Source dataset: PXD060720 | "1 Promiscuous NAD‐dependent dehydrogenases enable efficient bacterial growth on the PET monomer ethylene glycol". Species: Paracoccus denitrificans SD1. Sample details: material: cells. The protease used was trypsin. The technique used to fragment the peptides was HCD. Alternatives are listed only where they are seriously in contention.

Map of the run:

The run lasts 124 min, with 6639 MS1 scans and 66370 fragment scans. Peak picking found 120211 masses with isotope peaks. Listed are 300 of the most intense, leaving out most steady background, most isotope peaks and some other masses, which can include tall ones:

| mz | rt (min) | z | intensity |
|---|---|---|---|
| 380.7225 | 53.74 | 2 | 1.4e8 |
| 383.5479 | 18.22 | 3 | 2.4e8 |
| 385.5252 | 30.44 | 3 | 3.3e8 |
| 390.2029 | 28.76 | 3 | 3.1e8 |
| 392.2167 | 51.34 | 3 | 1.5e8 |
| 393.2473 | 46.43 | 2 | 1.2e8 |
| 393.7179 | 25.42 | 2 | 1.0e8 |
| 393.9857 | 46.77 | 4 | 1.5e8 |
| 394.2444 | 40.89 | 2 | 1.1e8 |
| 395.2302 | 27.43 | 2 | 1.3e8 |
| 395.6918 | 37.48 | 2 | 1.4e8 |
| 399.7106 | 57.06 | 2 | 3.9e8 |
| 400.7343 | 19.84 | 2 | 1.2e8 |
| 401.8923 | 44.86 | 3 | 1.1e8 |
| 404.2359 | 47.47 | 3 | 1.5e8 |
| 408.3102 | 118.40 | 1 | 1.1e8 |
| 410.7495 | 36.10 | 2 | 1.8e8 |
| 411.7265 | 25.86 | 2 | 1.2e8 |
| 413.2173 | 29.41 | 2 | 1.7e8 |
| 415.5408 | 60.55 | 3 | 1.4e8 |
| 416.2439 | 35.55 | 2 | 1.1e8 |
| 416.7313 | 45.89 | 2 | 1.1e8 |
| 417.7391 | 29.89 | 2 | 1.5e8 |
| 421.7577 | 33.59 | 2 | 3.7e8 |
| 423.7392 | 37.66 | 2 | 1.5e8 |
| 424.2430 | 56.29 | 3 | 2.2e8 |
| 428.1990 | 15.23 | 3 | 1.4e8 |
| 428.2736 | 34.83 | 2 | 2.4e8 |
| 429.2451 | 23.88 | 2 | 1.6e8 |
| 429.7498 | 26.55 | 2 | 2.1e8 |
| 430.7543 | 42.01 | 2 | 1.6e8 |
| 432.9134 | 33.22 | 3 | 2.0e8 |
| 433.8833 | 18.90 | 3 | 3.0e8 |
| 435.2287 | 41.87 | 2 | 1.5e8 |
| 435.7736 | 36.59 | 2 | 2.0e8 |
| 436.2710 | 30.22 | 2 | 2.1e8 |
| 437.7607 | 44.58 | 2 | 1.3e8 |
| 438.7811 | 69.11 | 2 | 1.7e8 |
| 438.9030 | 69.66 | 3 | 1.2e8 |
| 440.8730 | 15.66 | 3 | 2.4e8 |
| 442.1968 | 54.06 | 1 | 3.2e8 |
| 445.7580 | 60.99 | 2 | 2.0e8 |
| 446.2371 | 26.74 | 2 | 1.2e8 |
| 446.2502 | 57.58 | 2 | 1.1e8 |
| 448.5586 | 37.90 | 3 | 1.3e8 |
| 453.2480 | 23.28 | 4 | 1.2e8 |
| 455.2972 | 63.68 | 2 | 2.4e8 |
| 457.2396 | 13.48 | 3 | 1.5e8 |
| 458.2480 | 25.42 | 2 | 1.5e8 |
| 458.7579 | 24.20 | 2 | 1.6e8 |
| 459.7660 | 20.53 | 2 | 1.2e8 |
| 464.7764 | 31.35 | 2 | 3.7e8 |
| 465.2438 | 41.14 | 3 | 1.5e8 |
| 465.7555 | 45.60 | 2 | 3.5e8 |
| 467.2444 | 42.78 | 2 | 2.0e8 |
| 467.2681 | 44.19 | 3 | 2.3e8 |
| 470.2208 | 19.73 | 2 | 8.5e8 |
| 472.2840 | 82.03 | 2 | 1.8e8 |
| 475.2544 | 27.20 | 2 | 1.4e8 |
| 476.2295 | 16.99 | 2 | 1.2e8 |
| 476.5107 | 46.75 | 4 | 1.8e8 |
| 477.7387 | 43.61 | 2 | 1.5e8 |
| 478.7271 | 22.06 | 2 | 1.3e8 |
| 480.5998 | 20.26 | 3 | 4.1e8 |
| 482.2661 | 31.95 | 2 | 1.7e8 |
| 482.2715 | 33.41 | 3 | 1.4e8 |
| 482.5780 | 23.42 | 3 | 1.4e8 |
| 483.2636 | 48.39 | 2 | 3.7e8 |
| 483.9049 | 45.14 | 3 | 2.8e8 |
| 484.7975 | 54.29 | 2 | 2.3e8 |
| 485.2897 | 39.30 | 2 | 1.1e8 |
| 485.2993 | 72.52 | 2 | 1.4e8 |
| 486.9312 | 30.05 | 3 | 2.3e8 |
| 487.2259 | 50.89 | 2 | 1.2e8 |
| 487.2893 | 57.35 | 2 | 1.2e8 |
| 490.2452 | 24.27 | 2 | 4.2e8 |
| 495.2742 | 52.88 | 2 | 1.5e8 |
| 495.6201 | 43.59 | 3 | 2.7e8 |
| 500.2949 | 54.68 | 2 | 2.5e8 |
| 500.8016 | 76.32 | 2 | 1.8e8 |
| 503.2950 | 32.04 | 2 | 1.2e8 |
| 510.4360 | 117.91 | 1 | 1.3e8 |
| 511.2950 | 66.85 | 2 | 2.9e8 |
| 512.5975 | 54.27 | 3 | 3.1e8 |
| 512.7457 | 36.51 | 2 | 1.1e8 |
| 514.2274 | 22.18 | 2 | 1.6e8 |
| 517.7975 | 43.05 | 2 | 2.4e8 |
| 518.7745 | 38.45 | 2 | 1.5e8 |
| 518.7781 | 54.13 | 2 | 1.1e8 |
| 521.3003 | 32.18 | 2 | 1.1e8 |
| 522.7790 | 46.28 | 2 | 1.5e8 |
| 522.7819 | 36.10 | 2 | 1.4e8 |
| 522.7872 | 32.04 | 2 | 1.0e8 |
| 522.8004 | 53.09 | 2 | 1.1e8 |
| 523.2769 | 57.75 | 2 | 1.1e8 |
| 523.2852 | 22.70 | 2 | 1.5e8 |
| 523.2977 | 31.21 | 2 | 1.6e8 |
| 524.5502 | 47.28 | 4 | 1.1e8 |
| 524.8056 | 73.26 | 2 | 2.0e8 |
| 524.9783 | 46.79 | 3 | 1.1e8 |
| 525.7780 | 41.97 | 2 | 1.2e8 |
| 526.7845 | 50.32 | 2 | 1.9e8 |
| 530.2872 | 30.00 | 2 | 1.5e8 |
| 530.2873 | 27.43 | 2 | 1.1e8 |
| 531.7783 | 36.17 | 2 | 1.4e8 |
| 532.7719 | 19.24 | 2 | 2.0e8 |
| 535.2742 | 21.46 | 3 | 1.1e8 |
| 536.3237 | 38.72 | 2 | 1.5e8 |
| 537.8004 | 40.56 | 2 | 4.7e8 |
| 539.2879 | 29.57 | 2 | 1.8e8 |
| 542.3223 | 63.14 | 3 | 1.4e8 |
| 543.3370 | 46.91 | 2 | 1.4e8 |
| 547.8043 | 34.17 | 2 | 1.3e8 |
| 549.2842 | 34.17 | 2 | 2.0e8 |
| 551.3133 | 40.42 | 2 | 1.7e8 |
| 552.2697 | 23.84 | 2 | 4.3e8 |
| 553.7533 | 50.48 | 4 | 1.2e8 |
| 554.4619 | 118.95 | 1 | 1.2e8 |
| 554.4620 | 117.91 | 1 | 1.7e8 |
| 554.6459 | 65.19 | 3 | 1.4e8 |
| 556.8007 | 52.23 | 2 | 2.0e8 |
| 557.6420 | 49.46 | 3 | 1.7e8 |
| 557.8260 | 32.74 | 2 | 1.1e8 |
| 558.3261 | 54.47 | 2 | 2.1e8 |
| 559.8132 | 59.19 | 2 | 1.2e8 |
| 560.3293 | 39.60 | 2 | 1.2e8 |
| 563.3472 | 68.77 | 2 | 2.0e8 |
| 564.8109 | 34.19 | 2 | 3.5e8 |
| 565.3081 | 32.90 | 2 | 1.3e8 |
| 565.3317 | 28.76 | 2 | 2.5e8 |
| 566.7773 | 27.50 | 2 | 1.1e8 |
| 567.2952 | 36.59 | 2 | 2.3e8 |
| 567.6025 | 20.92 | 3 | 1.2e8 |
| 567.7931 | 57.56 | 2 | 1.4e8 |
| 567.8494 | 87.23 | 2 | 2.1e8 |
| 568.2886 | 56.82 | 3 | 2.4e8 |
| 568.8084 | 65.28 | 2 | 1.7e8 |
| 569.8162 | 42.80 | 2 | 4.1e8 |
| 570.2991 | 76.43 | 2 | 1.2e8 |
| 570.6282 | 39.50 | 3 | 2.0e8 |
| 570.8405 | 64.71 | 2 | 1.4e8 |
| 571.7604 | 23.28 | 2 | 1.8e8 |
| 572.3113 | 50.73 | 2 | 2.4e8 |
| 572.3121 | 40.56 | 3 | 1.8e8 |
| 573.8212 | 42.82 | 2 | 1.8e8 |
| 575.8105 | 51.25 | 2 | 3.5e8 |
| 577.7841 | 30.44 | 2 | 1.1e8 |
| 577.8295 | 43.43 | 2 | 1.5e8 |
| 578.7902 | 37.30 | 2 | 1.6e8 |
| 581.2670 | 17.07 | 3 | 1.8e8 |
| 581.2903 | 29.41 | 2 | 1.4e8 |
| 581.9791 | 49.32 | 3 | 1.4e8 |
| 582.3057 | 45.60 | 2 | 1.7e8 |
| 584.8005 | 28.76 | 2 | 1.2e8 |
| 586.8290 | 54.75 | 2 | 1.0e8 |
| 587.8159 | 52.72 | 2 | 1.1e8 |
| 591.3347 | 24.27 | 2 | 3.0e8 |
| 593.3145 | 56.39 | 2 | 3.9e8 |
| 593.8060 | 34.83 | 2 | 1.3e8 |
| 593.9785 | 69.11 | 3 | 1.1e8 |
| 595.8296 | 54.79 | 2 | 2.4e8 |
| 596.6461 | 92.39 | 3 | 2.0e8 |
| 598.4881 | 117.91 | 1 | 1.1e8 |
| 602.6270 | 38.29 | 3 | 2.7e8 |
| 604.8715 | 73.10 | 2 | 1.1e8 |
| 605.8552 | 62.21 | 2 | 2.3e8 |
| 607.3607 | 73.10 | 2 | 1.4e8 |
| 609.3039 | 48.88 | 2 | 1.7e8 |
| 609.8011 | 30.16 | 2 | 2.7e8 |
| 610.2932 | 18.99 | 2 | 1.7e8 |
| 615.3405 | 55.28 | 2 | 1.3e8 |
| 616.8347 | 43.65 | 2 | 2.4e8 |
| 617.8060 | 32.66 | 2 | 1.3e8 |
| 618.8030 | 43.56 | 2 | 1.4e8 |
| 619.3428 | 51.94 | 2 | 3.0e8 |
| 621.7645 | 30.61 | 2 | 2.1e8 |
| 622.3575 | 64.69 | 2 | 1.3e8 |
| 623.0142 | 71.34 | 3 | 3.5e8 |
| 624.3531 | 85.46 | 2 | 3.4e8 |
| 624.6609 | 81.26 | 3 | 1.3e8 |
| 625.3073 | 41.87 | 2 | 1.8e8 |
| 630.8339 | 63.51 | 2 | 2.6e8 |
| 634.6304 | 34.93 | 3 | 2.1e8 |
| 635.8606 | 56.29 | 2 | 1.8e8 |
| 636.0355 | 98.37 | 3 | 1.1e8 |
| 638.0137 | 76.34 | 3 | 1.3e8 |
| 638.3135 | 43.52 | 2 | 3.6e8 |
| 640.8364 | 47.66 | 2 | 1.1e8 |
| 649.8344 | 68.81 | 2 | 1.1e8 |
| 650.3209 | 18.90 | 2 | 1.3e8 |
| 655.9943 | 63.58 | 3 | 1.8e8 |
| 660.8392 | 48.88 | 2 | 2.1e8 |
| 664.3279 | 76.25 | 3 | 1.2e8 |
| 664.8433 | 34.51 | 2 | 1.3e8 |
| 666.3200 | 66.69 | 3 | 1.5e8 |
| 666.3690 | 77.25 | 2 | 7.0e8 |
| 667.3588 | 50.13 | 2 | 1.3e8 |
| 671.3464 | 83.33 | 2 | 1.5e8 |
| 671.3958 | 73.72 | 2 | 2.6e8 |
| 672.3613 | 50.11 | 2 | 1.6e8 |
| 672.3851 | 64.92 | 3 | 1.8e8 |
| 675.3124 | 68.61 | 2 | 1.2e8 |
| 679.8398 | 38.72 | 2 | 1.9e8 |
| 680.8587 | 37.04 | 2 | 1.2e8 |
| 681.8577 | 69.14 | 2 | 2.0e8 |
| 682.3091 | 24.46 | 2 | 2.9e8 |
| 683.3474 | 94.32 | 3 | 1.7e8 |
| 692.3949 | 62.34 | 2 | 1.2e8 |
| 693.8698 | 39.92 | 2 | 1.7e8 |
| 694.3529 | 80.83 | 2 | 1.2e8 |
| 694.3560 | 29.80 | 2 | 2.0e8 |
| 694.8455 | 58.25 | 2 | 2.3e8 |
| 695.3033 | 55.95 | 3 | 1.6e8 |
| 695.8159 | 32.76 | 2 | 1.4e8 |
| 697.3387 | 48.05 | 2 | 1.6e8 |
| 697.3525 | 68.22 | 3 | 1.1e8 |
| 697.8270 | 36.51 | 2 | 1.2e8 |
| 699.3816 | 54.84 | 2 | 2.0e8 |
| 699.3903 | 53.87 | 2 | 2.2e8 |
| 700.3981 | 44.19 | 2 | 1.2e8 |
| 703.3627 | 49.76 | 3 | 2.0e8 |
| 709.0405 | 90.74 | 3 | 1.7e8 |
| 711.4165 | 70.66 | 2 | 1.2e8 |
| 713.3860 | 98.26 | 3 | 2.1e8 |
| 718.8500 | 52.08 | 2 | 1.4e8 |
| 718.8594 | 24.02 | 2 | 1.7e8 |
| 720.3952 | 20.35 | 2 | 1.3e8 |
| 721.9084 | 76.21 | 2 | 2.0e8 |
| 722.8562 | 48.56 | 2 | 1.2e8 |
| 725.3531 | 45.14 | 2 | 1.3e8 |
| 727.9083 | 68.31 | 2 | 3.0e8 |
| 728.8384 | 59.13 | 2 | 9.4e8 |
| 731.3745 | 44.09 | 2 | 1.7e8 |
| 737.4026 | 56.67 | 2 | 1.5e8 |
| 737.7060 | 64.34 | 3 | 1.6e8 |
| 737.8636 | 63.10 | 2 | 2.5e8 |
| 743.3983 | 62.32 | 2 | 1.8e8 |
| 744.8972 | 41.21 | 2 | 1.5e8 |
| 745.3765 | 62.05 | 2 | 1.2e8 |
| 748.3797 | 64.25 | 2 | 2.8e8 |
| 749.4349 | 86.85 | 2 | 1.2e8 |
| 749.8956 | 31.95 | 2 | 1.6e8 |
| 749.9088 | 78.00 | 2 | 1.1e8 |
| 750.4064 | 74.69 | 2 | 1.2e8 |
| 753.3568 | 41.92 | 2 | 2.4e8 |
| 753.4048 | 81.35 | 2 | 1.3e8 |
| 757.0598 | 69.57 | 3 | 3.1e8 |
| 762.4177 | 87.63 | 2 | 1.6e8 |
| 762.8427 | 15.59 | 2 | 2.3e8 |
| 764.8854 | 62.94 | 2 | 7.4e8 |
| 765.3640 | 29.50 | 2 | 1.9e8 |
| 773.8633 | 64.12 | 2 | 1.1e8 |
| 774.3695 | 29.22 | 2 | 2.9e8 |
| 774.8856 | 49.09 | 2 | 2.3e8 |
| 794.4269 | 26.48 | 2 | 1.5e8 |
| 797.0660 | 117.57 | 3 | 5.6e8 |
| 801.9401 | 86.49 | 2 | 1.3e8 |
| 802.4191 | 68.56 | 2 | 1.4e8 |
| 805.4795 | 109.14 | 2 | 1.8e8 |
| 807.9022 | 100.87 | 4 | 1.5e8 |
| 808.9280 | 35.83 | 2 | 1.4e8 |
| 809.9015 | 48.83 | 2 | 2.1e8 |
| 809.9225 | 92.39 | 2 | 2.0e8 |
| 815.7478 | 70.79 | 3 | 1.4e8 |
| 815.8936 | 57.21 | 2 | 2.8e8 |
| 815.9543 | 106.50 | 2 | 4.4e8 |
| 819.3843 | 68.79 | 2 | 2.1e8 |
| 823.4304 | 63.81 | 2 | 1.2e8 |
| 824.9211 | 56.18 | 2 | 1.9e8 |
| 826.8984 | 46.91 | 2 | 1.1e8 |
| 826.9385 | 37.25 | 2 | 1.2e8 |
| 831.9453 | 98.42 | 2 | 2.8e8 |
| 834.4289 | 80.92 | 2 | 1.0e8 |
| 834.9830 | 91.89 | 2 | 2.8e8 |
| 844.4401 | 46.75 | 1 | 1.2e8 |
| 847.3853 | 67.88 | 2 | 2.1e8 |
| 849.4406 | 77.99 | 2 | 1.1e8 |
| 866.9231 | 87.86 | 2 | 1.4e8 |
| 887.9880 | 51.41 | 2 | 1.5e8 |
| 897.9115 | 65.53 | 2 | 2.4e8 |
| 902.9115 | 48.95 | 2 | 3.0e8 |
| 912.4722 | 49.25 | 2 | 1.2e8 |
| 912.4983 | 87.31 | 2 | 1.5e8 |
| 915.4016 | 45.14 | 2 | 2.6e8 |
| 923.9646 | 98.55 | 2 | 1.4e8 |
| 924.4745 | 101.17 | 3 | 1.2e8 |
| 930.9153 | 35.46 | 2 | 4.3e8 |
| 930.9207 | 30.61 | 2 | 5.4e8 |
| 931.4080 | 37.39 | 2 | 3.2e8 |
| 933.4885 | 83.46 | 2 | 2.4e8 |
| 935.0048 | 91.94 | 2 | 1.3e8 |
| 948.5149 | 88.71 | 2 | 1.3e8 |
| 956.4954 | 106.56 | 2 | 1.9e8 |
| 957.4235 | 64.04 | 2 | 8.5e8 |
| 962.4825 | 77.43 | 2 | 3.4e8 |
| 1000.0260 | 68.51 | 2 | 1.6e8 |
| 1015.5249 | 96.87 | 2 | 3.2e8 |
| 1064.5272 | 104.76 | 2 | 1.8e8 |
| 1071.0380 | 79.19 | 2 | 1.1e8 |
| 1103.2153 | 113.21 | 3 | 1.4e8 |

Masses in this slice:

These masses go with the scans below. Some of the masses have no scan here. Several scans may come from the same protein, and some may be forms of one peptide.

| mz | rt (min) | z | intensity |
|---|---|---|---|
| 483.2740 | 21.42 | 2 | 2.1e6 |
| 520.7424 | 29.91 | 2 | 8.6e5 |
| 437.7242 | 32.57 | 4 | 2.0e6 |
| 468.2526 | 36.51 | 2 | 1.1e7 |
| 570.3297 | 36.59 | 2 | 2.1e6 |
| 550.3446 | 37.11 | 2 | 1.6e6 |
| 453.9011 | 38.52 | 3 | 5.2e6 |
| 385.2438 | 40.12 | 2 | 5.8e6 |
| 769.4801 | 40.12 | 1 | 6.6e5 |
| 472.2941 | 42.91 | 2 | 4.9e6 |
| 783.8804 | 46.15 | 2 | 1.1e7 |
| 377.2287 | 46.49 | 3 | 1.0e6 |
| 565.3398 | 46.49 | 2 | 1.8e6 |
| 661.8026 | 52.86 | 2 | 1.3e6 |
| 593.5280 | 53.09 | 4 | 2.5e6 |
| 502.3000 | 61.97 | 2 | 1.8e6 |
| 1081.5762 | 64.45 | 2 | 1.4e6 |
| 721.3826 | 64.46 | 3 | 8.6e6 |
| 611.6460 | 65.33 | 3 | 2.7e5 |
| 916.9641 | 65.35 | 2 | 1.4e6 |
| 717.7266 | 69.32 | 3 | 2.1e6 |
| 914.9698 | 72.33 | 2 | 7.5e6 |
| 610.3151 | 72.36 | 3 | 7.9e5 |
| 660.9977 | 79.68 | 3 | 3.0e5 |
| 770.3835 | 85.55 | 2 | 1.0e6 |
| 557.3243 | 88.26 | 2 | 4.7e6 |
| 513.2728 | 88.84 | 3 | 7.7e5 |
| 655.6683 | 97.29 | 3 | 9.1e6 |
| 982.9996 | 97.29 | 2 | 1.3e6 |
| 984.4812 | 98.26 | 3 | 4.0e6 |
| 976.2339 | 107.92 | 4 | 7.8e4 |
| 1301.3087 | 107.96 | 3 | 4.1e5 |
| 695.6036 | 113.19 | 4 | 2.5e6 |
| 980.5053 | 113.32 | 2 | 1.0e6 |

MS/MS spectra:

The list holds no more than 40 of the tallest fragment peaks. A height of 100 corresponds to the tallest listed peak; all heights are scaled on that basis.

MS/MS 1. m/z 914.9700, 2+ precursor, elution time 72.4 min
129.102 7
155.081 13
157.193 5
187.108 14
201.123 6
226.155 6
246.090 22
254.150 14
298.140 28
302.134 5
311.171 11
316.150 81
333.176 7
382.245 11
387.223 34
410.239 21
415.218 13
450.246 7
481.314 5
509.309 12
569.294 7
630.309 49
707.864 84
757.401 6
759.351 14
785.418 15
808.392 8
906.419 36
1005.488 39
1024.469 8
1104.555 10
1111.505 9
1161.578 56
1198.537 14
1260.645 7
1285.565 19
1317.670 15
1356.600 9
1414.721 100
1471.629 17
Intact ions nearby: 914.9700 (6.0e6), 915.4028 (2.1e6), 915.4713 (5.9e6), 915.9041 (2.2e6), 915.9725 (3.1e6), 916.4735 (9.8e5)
Annotated peaks: 333.176 -> y3, 630.309 -> y6, 759.351 -> y7, 906.419 -> y8, 1005.488 -> y9, 1104.555 -> y10, 1161.578 -> y11, 1260.645 -> y12, 1317.670 -> y13, 1414.721 -> y14, 707.864 -> y14^2, 757.401 -> y15^2, 201.123 -> b2, 316.150 -> b3, 415.218 -> b4, 569.294 -> b6, 129.102 -> y1-18, 298.140 -> b3-18, 387.223 -> a4, 155.081 -> internal PG, 254.150 -> internal VPG, 302.134 -> internal SDV, 311.171 -> internal PGVG, 410.239 -> internal PGVGV, 509.309 -> internal PGVGVV
Assignment: LSDVPGVGVVFEPAEGEK, 99%
Probable second peptide in the scan: MNIDASSSTDSGVDFGAR [z=2] - 246.090 -> b2, 450.246 -> y4, 808.392 -> y8, 1024.469 -> y10, 1111.505 -> y11, 1198.537 -> y12, 1285.565 -> y13, 1356.600 -> y14, 1471.629 -> y15

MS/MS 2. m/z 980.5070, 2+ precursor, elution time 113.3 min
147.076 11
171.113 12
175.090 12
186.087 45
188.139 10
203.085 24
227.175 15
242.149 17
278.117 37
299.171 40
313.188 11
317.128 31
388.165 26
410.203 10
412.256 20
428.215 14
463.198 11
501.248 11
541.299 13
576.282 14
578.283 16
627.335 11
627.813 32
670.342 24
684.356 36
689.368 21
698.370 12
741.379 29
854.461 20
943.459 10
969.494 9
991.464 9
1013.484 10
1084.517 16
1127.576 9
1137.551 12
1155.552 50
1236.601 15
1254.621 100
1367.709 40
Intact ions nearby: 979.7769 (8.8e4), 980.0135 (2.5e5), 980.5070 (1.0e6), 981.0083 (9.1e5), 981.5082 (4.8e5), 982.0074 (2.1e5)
Annotated peaks: no ion series assigned
Assignment: unknown

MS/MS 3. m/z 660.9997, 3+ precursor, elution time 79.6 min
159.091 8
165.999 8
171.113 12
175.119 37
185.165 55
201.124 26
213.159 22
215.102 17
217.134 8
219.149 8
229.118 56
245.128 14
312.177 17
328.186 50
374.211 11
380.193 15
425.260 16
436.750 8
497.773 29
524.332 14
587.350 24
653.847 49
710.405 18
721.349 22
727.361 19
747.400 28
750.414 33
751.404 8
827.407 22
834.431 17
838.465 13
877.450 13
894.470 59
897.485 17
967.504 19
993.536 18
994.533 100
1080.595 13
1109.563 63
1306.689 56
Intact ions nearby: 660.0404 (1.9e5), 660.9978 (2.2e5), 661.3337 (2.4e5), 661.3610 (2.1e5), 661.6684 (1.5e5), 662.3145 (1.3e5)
Annotated peaks: 175.119 -> y1, 312.177 -> y2, 425.260 -> y3, 524.332 -> y4, 710.405 -> y5, 838.465 -> y6, 967.504 -> y7, 1080.595 -> y8, 1306.689 -> y10, 653.847 -> y10^2, 727.361 -> y11^2, 827.407 -> y13^2, 229.118 -> b2, 328.186 -> b3, 201.124 -> a2, 171.113 -> internal VA, 185.165 -> internal VL-28, 213.159 -> internal VL, 215.102 -> internal DV, 159.091 -> immonium W
Assignment: IDVAEM(ox)PELEQWVLHR, 99%

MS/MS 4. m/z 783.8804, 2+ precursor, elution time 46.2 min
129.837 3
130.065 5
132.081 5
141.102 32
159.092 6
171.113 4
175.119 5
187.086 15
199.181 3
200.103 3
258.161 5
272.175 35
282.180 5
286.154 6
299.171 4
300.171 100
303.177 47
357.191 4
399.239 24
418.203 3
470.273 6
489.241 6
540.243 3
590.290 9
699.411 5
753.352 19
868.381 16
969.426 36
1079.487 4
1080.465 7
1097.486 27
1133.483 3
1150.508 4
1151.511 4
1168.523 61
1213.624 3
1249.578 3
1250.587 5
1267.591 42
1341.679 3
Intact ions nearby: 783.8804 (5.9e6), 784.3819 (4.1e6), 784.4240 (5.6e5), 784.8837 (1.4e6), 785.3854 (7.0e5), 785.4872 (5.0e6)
Annotated peaks: 175.119 -> y1, 303.177 -> y2, 418.203 -> y3, 489.241 -> y4, 590.290 -> y5, 753.352 -> y6, 868.381 -> y7, 969.426 -> y8, 1097.486 -> y9, 1168.523 -> y10, 1267.591 -> y11, 300.171 -> b2, 399.239 -> b3, 470.273 -> b4, 286.154 -> y2-17, 1080.465 -> y9-17, 540.243 -> y9-18^2, 1150.508 -> y10-18, 1249.578 -> y11-18, 272.175 -> a2, 171.113 -> internal VA, 200.103 -> internal AQ, 299.171 -> internal VAQ, 357.191 -> internal WVA, 159.092 -> immonium W, 1151.511 -> y10-18+i
Assignment: LWVAQTDYTADQR, 99%

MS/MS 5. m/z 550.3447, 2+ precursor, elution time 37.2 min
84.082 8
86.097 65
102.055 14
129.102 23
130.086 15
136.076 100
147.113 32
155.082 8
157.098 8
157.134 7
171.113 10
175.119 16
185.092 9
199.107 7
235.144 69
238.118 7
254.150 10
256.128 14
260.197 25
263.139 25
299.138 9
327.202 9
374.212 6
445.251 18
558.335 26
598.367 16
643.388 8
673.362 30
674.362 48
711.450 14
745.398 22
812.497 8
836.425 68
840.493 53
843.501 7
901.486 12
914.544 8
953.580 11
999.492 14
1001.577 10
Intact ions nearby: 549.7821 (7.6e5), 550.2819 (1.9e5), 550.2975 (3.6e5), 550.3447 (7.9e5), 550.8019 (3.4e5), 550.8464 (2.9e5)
Annotated peaks: 147.113 -> y1, 260.197 -> y2, 598.367 -> b6, 711.450 -> b7, 840.493 -> b8, 953.580 -> b9, 129.102 -> y1-18, 130.086 -> y1-17, 812.497 -> a8, 84.082 -> immonium K-17, 86.097 -> immonium L/I, 102.055 -> immonium E
Assignment: RVVTAALEIK, 90%
Probable second peptide in the scan: VYYDLAQAR [z=2] - 175.119 -> y1, 263.139 -> b2, 374.212 -> y3, 445.251 -> y4, 558.335 -> y5, 673.362 -> y6, 836.425 -> y7, 999.492 -> y8

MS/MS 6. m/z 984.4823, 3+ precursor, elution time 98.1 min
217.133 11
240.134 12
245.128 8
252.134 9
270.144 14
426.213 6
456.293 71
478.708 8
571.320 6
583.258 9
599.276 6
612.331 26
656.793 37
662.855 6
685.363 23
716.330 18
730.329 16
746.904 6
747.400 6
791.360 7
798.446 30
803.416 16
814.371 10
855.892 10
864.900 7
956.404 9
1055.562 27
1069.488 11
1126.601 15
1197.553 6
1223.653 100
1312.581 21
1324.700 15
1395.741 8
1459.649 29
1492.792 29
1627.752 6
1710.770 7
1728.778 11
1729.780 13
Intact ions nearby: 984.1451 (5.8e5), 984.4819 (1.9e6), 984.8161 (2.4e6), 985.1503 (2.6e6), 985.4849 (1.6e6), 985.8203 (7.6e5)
Annotated peaks: 456.293 -> y4, 571.320 -> y5, 685.363 -> y6, 798.446 -> y7, 1055.562 -> y9, 1126.601 -> y10, 1223.653 -> y11, 612.331 -> y11^2, 1324.700 -> y12, 662.855 -> y12^2, 1395.741 -> y13, 1492.792 -> y14, 746.904 -> y14^2, 245.128 -> b2, 956.404 -> b9, 478.708 -> b9^2, 1069.488 -> b10, 1197.553 -> b11, 599.276 -> b11^2, 1312.581 -> b12, 656.793 -> b12^2, 1459.649 -> b13, 730.329 -> b13^2, 1627.752 -> b15, 814.371 -> b15^2, 1728.778 -> b16, 864.900 -> b16^2, 1710.770 -> b16-18, 855.892 -> b16-18^2, 217.133 -> a2, 240.134 -> internal PAA, 252.134 -> internal PAT-18, 270.144 -> internal PAT, 426.213 -> internal PAAW, 747.400 -> y14^2+i, 1729.780 -> b16+i
Assignment: FPSEDGSVHLQDFPATPAAWLNDPLAR, 99%

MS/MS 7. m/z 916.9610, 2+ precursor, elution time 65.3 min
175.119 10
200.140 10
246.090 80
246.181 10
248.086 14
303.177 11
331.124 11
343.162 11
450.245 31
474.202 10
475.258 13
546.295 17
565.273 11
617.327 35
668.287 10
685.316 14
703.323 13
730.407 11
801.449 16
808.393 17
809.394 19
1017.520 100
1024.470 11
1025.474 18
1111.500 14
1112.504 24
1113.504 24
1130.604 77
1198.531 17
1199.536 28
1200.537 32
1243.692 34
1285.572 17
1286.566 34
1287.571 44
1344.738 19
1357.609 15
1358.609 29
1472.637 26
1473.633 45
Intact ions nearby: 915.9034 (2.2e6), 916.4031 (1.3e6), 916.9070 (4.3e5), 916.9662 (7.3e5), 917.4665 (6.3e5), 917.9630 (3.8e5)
Annotated peaks: 246.181 -> y2, 475.258 -> y4, 546.295 -> y5, 617.327 -> y6, 730.407 -> y7, 801.449 -> y8, 1017.520 -> y10, 1130.604 -> y11, 1243.692 -> y12, 1344.738 -> y13, 703.323 -> b7, 685.316 -> b7-18, 331.124 -> internal TND
Assignment: ASTNDTLITDAIAANDVK, 99%
Probable second peptide in the scan: MNIDASSSTDSGVDFGAR [z=2] - 175.119 -> y1, 246.090 -> b2, 303.177 -> y3, 450.245 -> y4, 474.202 -> b4, 565.273 -> y5, 808.393 -> y8, 1024.470 -> y10, 1111.500 -> y11, 1198.531 -> y12, 1285.572 -> y13

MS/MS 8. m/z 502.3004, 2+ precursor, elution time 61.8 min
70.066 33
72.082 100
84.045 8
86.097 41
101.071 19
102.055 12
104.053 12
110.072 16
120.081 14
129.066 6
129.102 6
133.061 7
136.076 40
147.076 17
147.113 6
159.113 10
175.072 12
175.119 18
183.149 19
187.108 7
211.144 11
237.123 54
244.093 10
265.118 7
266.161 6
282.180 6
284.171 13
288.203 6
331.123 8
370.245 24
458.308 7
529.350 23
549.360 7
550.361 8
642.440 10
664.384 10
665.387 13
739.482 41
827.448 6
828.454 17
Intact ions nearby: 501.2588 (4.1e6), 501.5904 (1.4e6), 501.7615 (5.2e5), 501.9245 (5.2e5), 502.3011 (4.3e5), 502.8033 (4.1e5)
Annotated peaks: 175.119 -> y1, 288.203 -> y2, 458.308 -> y4, 529.350 -> y5, 739.482 -> y7, 370.245 -> y7^2, 265.118 -> b2, 237.123 -> a2, 183.149 -> internal PL-28, 211.144 -> internal PL, 282.180 -> internal PLA, 70.066 -> immonium P, 86.097 -> immonium L/I, 136.076 -> immonium Y
Assignment: TYPLAIGLR, 99%

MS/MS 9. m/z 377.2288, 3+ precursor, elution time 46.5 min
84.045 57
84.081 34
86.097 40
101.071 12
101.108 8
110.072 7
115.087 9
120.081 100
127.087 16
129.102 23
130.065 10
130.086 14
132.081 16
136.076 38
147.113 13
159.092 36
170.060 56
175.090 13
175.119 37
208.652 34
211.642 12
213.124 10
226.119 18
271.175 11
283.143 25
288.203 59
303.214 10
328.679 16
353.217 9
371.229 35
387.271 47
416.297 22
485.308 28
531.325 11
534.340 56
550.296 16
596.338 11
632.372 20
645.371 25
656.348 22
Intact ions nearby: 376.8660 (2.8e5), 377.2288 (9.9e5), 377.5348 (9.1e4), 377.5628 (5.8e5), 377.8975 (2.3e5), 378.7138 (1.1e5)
Annotated peaks: 175.119 -> y1, 288.203 -> y2, 387.271 -> y3, 534.340 -> y4, 371.229 -> b3, 596.338 -> b5, 271.175 -> y2-17, 645.371 -> y5-17, 353.217 -> b3-18, 101.108 -> a1, 226.119 -> internal PQ, 84.045 -> immonium E-18, 84.081 -> immonium K-17, 86.097 -> immonium L/I, 101.071 -> immonium Q, 120.081 -> immonium F
Assignment: KIEPQFVLR, 99%

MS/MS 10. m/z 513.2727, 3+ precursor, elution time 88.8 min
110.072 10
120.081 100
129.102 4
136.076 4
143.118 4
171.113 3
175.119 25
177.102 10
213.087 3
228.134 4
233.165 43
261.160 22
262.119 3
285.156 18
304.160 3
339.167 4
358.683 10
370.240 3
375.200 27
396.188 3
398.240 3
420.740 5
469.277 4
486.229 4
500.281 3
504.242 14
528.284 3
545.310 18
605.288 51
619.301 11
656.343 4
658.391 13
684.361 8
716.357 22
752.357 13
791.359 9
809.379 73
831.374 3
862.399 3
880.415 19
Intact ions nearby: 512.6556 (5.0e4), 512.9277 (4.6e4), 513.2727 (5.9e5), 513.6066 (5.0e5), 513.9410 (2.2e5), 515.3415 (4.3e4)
Annotated peaks: 175.119 -> y1, 304.160 -> y2, 375.200 -> y3, 504.242 -> y4, 605.288 -> y5, 752.357 -> y6, 809.379 -> y7, 880.415 -> y8, 261.160 -> b2, 545.310 -> b5, 658.391 -> b6, 486.229 -> y4-18, 791.359 -> y7-18, 396.188 -> y7-18^2, 862.399 -> y8-18, 528.284 -> b5-17, 233.165 -> a2, 143.118 -> internal LG-28, 171.113 -> internal LG, 228.134 -> internal NL, 285.156 -> internal LGN, 398.240 -> internal ILGN, 120.081 -> immonium F
Assignment: FILGNLAGFTEAER, 99%

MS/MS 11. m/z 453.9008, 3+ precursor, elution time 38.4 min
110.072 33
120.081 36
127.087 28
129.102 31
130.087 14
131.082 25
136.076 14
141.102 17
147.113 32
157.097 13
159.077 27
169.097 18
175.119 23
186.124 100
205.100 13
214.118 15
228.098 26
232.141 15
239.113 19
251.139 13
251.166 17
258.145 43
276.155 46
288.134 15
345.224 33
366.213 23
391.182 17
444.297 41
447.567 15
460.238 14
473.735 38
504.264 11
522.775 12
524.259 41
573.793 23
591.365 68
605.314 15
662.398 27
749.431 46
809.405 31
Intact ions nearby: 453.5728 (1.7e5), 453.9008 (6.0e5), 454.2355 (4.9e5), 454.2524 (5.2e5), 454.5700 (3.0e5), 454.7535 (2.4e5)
Annotated peaks: 147.113 -> y1, 276.155 -> y2, 391.182 -> y3, 504.264 -> y4, 605.314 -> y5, 809.405 -> y7, 473.735 -> y8^2, 524.259 -> y9^2, 573.793 -> y10^2, 214.118 -> b2, 129.102 -> y1-18, 130.087 -> y1-17, 258.145 -> y2-18, 186.124 -> a2, 239.113 -> internal TH, 110.072 -> immonium H, 120.081 -> immonium F
Assignment: NVVTHGFTLDEK, 99%

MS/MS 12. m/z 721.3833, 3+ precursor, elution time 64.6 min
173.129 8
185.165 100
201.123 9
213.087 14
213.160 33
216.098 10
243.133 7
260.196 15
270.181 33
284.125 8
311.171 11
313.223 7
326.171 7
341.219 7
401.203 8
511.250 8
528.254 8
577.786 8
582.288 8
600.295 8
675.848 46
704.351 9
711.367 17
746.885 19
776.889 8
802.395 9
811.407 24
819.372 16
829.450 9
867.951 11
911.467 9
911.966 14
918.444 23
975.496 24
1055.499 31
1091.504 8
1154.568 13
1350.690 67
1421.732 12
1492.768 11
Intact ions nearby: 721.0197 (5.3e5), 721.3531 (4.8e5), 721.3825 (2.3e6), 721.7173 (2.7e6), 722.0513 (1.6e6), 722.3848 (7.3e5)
Annotated peaks: 260.196 -> y2, 704.351 -> y6, 819.372 -> y7, 918.444 -> y8, 1055.499 -> y9, 528.254 -> y9^2, 1154.568 -> y10, 577.786 -> y10^2, 1350.690 -> y12, 675.848 -> y12^2, 1421.732 -> y13, 711.367 -> y13^2, 1492.768 -> y14, 746.885 -> y14^2, 811.407 -> y15^2, 867.951 -> y16^2, 911.467 -> y17^2, 975.496 -> y19^2, 213.160 -> b2, 270.181 -> b3, 341.219 -> b4, 802.395 -> y15-18^2, 185.165 -> a2, 313.223 -> a4, 173.129 -> internal SL-28, 201.123 -> internal SL, 216.098 -> internal GAS, 243.133 -> internal LE, 401.203 -> internal ASLE, 911.966 -> y17^2+i
Assignment: VIGASLEAAPVVHVDEADELK, 99%

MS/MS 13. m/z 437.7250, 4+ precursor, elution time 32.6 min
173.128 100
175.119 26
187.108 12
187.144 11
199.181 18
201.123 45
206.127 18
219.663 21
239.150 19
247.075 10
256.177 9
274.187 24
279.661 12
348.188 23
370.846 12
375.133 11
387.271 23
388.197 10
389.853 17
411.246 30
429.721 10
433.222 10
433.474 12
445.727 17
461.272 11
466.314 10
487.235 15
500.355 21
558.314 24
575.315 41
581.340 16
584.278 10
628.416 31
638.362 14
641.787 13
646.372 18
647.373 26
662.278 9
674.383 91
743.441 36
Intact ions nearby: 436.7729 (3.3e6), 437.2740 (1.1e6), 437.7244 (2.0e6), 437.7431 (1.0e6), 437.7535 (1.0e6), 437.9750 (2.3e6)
Annotated peaks: no ion series assigned
Assignment: no confident match

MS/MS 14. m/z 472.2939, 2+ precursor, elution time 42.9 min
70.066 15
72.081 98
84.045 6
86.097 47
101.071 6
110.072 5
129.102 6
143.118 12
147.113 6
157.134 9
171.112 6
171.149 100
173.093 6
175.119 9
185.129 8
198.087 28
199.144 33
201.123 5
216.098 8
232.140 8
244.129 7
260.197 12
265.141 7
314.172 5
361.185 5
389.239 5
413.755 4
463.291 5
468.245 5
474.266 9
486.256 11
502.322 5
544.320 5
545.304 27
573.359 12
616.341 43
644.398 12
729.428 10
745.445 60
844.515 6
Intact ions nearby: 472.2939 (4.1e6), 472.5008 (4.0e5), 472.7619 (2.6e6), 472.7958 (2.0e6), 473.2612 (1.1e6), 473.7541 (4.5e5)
Annotated peaks: 147.113 -> y1, 260.197 -> y2, 389.239 -> y3, 502.322 -> y4, 573.359 -> y5, 644.398 -> y6, 745.445 -> y7, 844.515 -> y8, 199.144 -> b2, 129.102 -> y1-18, 413.755 -> y8-18^2, 171.149 -> a2, 463.291 -> prec-18^2, 157.134 -> internal AL-28, 173.093 -> internal TA, 185.129 -> internal AL, 201.123 -> internal VT, 244.129 -> internal TAA, 314.172 -> internal ALE, 72.081 -> immonium V, 84.045 -> immonium E-18, 86.097 -> immonium L/I
Assignment: VVTAALEIK, 99%

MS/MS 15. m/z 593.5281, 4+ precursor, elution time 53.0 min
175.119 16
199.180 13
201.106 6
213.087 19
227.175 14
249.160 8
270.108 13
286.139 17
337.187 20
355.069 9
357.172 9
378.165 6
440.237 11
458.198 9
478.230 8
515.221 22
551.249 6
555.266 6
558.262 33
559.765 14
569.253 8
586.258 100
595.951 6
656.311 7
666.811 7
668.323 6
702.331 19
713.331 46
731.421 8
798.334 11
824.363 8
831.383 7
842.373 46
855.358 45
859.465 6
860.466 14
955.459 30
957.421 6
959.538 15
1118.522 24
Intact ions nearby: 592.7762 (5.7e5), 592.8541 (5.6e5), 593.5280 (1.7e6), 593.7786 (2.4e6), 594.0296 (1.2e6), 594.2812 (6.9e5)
Annotated peaks: 175.119 -> y1, 440.237 -> y3, 555.266 -> y4, 656.311 -> y5, 713.331 -> y6, 357.172 -> y6^2, 842.373 -> y7, 955.459 -> y8, 478.230 -> y8^2, 1118.522 -> y9, 559.765 -> y9^2, 666.811 -> y11^2, 702.331 -> y12^2, 595.951 -> y16^3, 458.198 -> b4, 515.221 -> b5, 586.258 -> b6, 798.334 -> b8, 855.358 -> b9, 824.363 -> y7-18, 551.249 -> y9-17^2, 957.421 -> b19-18^2, 558.262 -> a6, 213.087 -> internal PD, 270.108 -> internal PDG, 286.139 -> internal DGI, 378.165 -> internal DVY, 569.253 -> internal PDGIAD
Assignment: DRADGAPDGIADVYLEGTDQHR, 99%

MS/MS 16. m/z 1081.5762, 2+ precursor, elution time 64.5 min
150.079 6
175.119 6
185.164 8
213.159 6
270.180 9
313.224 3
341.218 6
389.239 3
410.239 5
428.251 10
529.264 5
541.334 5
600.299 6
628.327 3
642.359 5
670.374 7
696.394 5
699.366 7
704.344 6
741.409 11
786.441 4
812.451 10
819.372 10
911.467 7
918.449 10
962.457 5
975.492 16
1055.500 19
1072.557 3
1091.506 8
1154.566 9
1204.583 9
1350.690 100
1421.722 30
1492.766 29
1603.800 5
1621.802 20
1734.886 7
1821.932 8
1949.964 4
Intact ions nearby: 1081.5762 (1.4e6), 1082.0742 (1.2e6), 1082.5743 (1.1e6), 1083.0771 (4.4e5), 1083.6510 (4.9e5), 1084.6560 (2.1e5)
The same neutral mass as scan 12, at another charge and at about the same time. Shared peaks include that scan's y8, y9, y10, y12, y13, y14, y17^2 and y19^2.
Annotated peaks: 389.239 -> y3, 704.344 -> y6, 819.372 -> y7, 918.449 -> y8, 1055.500 -> y9, 1154.566 -> y10, 1350.690 -> y12, 1421.722 -> y13, 1492.766 -> y14, 1621.802 -> y15, 1734.886 -> y16, 1821.932 -> y17, 911.467 -> y17^2, 1949.964 -> y19, 975.492 -> y19^2, 213.159 -> b2, 270.180 -> b3, 341.218 -> b4, 428.251 -> b5, 541.334 -> b6, 670.374 -> b7, 741.409 -> b8, 812.451 -> b9, 1603.800 -> y15-18, 410.239 -> b5-18, 185.164 -> a2, 313.224 -> a4, 1072.557 -> prec-18^2
Assignment: VIGASLEAAPVVHVDEADELK, 90%

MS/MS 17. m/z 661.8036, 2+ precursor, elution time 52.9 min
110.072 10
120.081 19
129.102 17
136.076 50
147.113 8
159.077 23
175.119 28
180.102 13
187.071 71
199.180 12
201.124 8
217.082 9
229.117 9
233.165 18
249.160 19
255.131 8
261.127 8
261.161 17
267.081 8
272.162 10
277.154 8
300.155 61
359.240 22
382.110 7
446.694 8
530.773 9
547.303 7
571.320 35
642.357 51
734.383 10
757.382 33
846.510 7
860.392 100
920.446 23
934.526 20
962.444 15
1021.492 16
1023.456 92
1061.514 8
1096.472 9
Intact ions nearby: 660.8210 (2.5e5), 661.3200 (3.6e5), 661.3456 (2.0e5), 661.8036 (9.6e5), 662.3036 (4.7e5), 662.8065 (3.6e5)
Annotated peaks: 175.119 -> y1, 359.240 -> y3, 571.320 -> y5, 642.357 -> y6, 757.382 -> y7, 860.392 -> y8, 1023.456 -> y9, 187.071 -> b2, 300.155 -> b3, 159.077 -> a2, 272.162 -> a3, 249.160 -> internal LY-28, 267.081 -> internal YC, 277.154 -> internal LY, 136.076 -> immonium Y
Assignment: DALYCDAPDALR, 90%

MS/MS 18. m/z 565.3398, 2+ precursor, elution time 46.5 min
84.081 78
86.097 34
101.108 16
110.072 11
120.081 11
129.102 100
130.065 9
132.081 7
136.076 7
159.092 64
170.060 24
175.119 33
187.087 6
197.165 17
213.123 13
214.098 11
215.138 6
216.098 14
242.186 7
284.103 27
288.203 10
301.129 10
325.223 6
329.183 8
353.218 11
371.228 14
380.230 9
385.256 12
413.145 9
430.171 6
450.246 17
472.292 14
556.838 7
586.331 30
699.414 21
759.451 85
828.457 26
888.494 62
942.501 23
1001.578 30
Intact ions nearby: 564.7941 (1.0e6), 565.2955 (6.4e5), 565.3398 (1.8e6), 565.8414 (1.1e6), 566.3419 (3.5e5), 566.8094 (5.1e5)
Same neutral mass as scan 9, in a different charge state and at about the same time. Recurring here: that scan's b3, y1 and y2.
Annotated peaks: 175.119 -> y1, 288.203 -> y2, 759.451 -> y6, 380.230 -> y6^2, 888.494 -> y7, 1001.578 -> y8, 242.186 -> b2, 371.228 -> b3, 353.218 -> b3-18, 101.108 -> a1, 84.081 -> immonium K-17, 86.097 -> immonium L/I, 120.081 -> immonium F
Assignment: KIEPQFVLR, 99%
Probable second peptide in the scan: WNELNSPLR [z=2] - 301.129 -> b2, 385.256 -> y3, 430.171 -> b3, 586.331 -> y5, 699.414 -> y6, 828.457 -> y7, 942.501 -> y8

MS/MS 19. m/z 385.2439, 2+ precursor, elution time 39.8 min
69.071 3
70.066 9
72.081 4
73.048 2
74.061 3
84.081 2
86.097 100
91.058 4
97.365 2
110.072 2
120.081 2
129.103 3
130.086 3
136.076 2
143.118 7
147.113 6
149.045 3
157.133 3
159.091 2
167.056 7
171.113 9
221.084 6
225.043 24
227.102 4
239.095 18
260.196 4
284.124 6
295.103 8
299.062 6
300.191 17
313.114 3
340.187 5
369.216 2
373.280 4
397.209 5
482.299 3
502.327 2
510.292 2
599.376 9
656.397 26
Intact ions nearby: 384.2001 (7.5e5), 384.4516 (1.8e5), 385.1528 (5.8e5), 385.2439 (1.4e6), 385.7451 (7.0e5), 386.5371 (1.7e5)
Annotated peaks: 147.113 -> y1, 260.196 -> y2, 373.280 -> y3, 502.327 -> y4, 599.376 -> y5, 300.191 -> y5^2, 656.397 -> y6, 171.113 -> b2, 397.209 -> b4, 510.292 -> b5, 129.103 -> y1-18, 130.086 -> y1-17, 143.118 -> a2, 482.299 -> a5, 227.102 -> internal PE, 284.124 -> internal GPE, 340.187 -> internal PEI, 70.066 -> immonium P, 84.081 -> immonium K-17, 86.097 -> immonium L/I
Assignment: IGPEILK, 99%

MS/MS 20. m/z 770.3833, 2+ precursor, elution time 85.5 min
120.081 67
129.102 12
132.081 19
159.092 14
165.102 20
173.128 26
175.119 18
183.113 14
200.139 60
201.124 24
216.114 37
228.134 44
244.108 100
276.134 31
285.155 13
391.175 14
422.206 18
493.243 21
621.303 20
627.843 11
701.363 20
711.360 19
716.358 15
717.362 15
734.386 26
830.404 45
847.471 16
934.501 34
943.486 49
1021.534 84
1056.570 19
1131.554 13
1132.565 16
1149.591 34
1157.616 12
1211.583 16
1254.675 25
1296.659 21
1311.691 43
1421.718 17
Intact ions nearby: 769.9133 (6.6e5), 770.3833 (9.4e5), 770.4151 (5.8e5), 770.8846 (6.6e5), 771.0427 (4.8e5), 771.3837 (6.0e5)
Annotated peaks: 422.206 -> y4, 493.243 -> y5, 621.303 -> y6, 734.386 -> y7, 847.471 -> y8, 934.501 -> y9, 1021.534 -> y10, 1149.591 -> y11, 1296.659 -> y12, 244.108 -> b2, 391.175 -> b3, 129.102 -> y1-18, 717.362 -> y7-17, 1132.565 -> y11-17, 216.114 -> a2, 173.128 -> internal SL-28, 183.113 -> internal SL-18, 201.124 -> internal SL, 276.134 -> internal FQ, 120.081 -> immonium F, 159.092 -> immonium W
Assignment: GWFQSSLLQACATK, 90%
Probable second peptide in the scan: NLGPTLIEYVTYR [z=2] - 175.119 -> y1, 228.134 -> b2, 285.155 -> b3, 701.363 -> y5, 830.404 -> y6, 943.486 -> y7, 1056.570 -> y8, 1157.616 -> y9, 1254.675 -> y10, 1311.691 -> y11

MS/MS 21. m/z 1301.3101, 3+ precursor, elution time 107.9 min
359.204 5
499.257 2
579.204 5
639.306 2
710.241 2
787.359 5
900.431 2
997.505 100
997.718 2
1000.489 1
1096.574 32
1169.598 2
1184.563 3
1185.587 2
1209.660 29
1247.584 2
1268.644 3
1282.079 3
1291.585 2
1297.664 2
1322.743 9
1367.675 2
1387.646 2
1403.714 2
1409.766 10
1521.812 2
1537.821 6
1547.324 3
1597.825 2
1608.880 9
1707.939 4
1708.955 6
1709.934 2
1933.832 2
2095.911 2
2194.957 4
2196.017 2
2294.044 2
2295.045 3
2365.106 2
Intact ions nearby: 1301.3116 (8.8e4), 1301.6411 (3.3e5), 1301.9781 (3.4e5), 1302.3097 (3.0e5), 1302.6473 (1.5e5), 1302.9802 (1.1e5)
Annotated peaks: 359.204 -> y3, 997.505 -> y9, 499.257 -> y9^2, 1096.574 -> y10, 1209.660 -> y11, 1322.743 -> y12, 1409.766 -> y13, 1537.821 -> y14, 1608.880 -> y15, 1707.939 -> y16, 579.204 -> b5, 710.241 -> b6, 2095.911 -> b19, 2194.957 -> b20, 2294.044 -> b21, 1282.079 -> b24-17^2, 639.306 -> internal PINEAN, 1708.955 -> y16+i, 2295.045 -> b21+i
Assignment: YDDNAMTTNAVLSGQHDVYVVAQSLLVPINEANPSR, 90%

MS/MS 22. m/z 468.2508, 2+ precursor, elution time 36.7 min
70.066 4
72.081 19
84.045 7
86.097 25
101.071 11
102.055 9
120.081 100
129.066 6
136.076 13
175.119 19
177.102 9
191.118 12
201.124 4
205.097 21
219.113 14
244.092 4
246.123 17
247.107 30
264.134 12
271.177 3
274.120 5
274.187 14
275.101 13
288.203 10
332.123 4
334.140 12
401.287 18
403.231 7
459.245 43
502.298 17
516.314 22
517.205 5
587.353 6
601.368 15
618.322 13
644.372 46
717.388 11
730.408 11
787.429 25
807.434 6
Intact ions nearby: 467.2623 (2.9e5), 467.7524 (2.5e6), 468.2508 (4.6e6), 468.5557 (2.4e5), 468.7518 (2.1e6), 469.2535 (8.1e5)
Annotated peaks: 175.119 -> y1, 288.203 -> y2, 401.287 -> y3, 516.314 -> y4, 587.353 -> y5, 644.372 -> y6, 807.434 -> y7, 271.177 -> y2-17, 274.120 -> b2-18, 275.101 -> b2-17, 332.123 -> b3-17, 517.205 -> b5-18, 101.071 -> a1, 264.134 -> a2, 459.245 -> prec-18^2, 129.066 -> internal GA, 244.092 -> internal GAD, 84.045 -> immonium Q-17, 86.097 -> immonium L/I, 136.076 -> immonium Y
Assignment: QYGADILR, 99%
Probable second peptide in the scan: FGEVVEVR [z=2] - 205.097 -> b2, 274.187 -> y2, 334.140 -> b3, 403.231 -> y3, 502.298 -> y4, 601.368 -> y5, 730.408 -> y6, 787.429 -> y7

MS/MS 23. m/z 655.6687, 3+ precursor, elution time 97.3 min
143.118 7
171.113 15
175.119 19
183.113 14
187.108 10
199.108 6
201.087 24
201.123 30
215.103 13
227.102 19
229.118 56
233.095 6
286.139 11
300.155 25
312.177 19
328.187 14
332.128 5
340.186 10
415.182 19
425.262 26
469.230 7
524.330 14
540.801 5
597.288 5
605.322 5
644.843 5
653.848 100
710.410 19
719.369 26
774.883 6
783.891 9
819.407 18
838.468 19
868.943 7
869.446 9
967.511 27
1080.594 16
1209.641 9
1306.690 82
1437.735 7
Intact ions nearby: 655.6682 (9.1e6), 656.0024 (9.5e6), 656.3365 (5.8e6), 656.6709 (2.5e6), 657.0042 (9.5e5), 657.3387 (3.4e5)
Relative to scan 3, this peptide measures about 15.99 Da lighter. Recurring here: that scan's y3, y4, y5, y6, y7, y8, y10 and y10^2. Moved by the same mass, divided by the ion's charge: scan 3's y11^2 to 719.369, y13^2 to 819.407.
Annotated peaks: 175.119 -> y1, 312.177 -> y2, 425.262 -> y3, 524.330 -> y4, 710.410 -> y5, 838.468 -> y6, 967.511 -> y7, 1080.594 -> y8, 540.801 -> y8^2, 1209.641 -> y9, 605.322 -> y9^2, 1306.690 -> y10, 653.848 -> y10^2, 1437.735 -> y11, 719.369 -> y11^2, 783.891 -> y12^2, 819.407 -> y13^2, 868.943 -> y14^2, 229.118 -> b2, 328.187 -> b3, 644.843 -> y10-18^2, 774.883 -> y12-18^2, 201.123 -> a2, 143.118 -> internal VA-28, 171.113 -> internal VA, 187.108 -> internal DV-28, 199.108 -> internal PE-28, 201.087 -> internal AE, 215.103 -> internal DV, 227.102 -> internal PE, 286.139 -> internal DVA, 300.155 -> internal VAE, 332.128 -> internal AEM, 340.186 -> internal PEL, 415.182 -> internal DVAE, 469.230 -> internal PELE, 597.288 -> internal PELEQ, 869.446 -> y14^2+i
Assignment: IDVAEMPELEQWVLHR, 99%

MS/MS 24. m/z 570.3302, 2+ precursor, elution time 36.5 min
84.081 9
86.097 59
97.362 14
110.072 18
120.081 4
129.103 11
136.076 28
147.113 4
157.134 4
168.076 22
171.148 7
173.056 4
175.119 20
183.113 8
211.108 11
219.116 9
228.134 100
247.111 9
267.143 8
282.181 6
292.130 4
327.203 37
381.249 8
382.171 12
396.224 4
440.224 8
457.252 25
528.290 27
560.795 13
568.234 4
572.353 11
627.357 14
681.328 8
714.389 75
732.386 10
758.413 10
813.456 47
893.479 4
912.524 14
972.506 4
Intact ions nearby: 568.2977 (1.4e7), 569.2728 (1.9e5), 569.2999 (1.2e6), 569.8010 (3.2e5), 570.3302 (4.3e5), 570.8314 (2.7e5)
Annotated peaks: 175.119 -> y1, 457.252 -> y4, 528.290 -> y5, 627.357 -> y6, 714.389 -> y7, 813.456 -> y8, 912.524 -> y9, 228.134 -> b2, 327.203 -> b3, 440.224 -> y4-17, 211.108 -> b2-17, 86.097 -> immonium L/I
Assignment: LNVVSVAPANR, 99%

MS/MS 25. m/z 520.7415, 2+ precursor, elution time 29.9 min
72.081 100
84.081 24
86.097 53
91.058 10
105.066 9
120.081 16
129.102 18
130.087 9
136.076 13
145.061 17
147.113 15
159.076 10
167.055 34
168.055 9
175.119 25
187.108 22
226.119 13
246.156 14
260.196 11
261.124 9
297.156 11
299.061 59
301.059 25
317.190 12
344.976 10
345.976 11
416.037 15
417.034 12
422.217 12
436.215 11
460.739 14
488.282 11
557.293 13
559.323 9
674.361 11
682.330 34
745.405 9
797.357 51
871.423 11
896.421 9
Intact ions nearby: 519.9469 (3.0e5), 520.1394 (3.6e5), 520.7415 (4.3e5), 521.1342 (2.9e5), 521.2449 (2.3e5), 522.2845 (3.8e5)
Annotated peaks: no ion series assigned
Assignment: no confident match

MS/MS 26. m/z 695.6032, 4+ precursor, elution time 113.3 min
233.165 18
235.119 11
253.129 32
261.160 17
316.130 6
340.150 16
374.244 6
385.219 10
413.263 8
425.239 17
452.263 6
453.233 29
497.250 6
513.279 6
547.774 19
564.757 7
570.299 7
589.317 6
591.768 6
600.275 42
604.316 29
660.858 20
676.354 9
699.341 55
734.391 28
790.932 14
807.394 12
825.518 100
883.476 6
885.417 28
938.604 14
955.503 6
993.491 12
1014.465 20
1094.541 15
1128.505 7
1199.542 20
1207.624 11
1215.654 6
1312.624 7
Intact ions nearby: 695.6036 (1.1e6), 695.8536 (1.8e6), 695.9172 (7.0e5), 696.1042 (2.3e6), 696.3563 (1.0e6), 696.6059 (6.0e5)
Annotated peaks: no ion series assigned
Assignment: no peptide assigned

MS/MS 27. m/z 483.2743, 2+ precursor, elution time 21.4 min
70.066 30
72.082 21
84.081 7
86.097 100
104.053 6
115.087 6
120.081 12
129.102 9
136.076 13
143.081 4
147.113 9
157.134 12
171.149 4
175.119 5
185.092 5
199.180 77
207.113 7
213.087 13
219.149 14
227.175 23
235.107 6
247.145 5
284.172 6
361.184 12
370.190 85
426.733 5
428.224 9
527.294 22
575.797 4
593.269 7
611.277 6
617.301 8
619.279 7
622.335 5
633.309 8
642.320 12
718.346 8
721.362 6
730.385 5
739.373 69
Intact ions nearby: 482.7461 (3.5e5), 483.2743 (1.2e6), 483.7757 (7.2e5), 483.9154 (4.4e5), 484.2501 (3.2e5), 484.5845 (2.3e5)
Annotated peaks: 147.113 -> y1, 284.172 -> y2, 428.224 -> y4, 527.294 -> y5, 642.320 -> y6, 739.373 -> y7, 370.190 -> y7^2, 426.733 -> y8^2, 227.175 -> b2, 129.102 -> y1-18, 721.362 -> y7-18, 361.184 -> y7-18^2, 199.180 -> a2, 185.092 -> internal PD-28, 213.087 -> internal PD, 593.269 -> internal PDVGSH, 70.066 -> immonium P, 72.082 -> immonium V, 84.081 -> immonium K-17, 86.097 -> immonium L/I
Assignment: ILPDVGSHK, 99%

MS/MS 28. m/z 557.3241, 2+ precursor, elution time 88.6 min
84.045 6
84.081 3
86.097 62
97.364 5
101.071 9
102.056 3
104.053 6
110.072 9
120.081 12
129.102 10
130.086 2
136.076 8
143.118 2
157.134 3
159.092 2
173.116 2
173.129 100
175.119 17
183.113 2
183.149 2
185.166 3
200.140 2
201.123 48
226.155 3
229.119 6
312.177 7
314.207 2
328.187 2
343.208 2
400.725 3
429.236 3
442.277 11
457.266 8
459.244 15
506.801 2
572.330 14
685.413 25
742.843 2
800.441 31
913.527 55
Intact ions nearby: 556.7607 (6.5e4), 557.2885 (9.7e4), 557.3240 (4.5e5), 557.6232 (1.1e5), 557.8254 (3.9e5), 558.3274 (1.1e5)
Annotated peaks: 175.119 -> y1, 312.177 -> y2, 459.244 -> y3, 572.330 -> y4, 685.413 -> y5, 343.208 -> y5^2, 800.441 -> y6, 400.725 -> y6^2, 913.527 -> y7, 457.266 -> y7^2, 506.801 -> y8^2, 201.123 -> b2, 314.207 -> b3, 429.236 -> b4, 183.113 -> b2-18, 173.129 -> a2, 229.119 -> internal LD, 328.187 -> internal VLD, 86.097 -> immonium L/I, 110.072 -> immonium H, 120.081 -> immonium F
Assignment: TVLDLLFHR, 99%

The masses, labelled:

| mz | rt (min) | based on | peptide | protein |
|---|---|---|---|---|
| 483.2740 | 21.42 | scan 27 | ILPDVGSHK | ileS |
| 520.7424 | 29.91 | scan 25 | no label | - |
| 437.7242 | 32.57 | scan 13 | no label | - |
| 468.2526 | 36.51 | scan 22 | QYGADILR | ileS |
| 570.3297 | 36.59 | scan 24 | LNVVSVAPANR | Amino acid ABC transporter substrate-binding protein, PAAT family (A1BBU3) |
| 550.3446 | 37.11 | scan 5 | RVVTAALEIK | ileS |
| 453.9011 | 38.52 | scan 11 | NVVTHGFTLDEK | ileS |
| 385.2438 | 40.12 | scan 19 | IGPEILK | ileS |
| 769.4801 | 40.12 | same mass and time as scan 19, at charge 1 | IGPEILK | ileS |
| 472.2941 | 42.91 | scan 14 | VVTAALEIK | ileS |
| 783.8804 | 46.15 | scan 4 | LWVAQTDYTADQR | ileS |
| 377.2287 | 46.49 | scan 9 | KIEPQFVLR | Amino acid ABC transporter substrate-binding protein, PAAT family (A1BBU3) |
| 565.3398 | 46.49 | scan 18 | KIEPQFVLR | Amino acid ABC transporter substrate-binding protein, PAAT family (A1BBU3) |
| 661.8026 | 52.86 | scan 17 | DALYCDAPDALR | ileS |
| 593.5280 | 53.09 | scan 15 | DRADGAPDGIADVYLEGTDQHR | ileS |
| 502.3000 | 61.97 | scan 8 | TYPLAIGLR | Amino acid ABC transporter substrate-binding protein, PAAT family (A1BBU3) |
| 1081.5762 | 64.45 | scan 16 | VIGASLEAAPVVHVDEADELK | ileS |
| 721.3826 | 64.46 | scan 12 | VIGASLEAAPVVHVDEADELK | ileS |
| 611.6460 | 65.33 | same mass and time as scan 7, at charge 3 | ASTNDTLITDAIAANDVK | Amino acid ABC transporter substrate-binding protein, PAAT family (A1BBU3) |
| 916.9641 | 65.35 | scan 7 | ASTNDTLITDAIAANDVK | Amino acid ABC transporter substrate-binding protein, PAAT family (A1BBU3) |
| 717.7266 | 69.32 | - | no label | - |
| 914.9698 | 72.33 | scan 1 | LSDVPGVGVVFEPAEGEK | ileS |
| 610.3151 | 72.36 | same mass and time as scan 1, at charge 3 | LSDVPGVGVVFEPAEGEK | ileS |
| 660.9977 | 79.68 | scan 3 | IDVAEM(ox)PELEQWVLHR | ileS |
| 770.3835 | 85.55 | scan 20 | GWFQSSLLQACATK | ileS |
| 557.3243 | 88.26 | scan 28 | TVLDLLFHR | ileS |
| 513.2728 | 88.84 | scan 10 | FILGNLAGFTEAER | ileS |
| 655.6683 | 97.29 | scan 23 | IDVAEMPELEQWVLHR | ileS |
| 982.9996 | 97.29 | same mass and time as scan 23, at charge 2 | IDVAEMPELEQWVLHR | ileS |
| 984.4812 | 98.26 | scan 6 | FPSEDGSVHLQDFPATPAAWLNDPLAR | ileS |
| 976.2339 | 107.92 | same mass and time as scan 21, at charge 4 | YDDNAMTTNAVLSGQHDVYVVAQSLLVPINEANPSR | Amino acid ABC transporter substrate-binding protein, PAAT family (A1BBU3) |
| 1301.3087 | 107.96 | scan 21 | YDDNAMTTNAVLSGQHDVYVVAQSLLVPINEANPSR | Amino acid ABC transporter substrate-binding protein, PAAT family (A1BBU3) |
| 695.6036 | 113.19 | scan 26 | no label | - |
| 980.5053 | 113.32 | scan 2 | no label | - |

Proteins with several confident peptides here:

- Scans 1, 3, 4, 5, 6, 10, 11, 12, 14, 15, 16, 17, 19, 20, 22, 23, 27 and 28: 16 peptides of Isoleucine--tRNA ligase (ileS, A1B835). These scans cover residues 608-643, 650-661, 681-708, 723-752, 794-805, 811-819, 840-866, 876-885, 890-910, 940-957 and 964-972 of its 987 residues.
- Scans 7, 8, 9, 18, 21 and 24: 5 peptides of Amino acid ABC transporter substrate-binding protein, PAAT family (Pden_4927, A1BBU3). These scans cover residues 75-85, 148-165 and 171-224 of its 266 residues.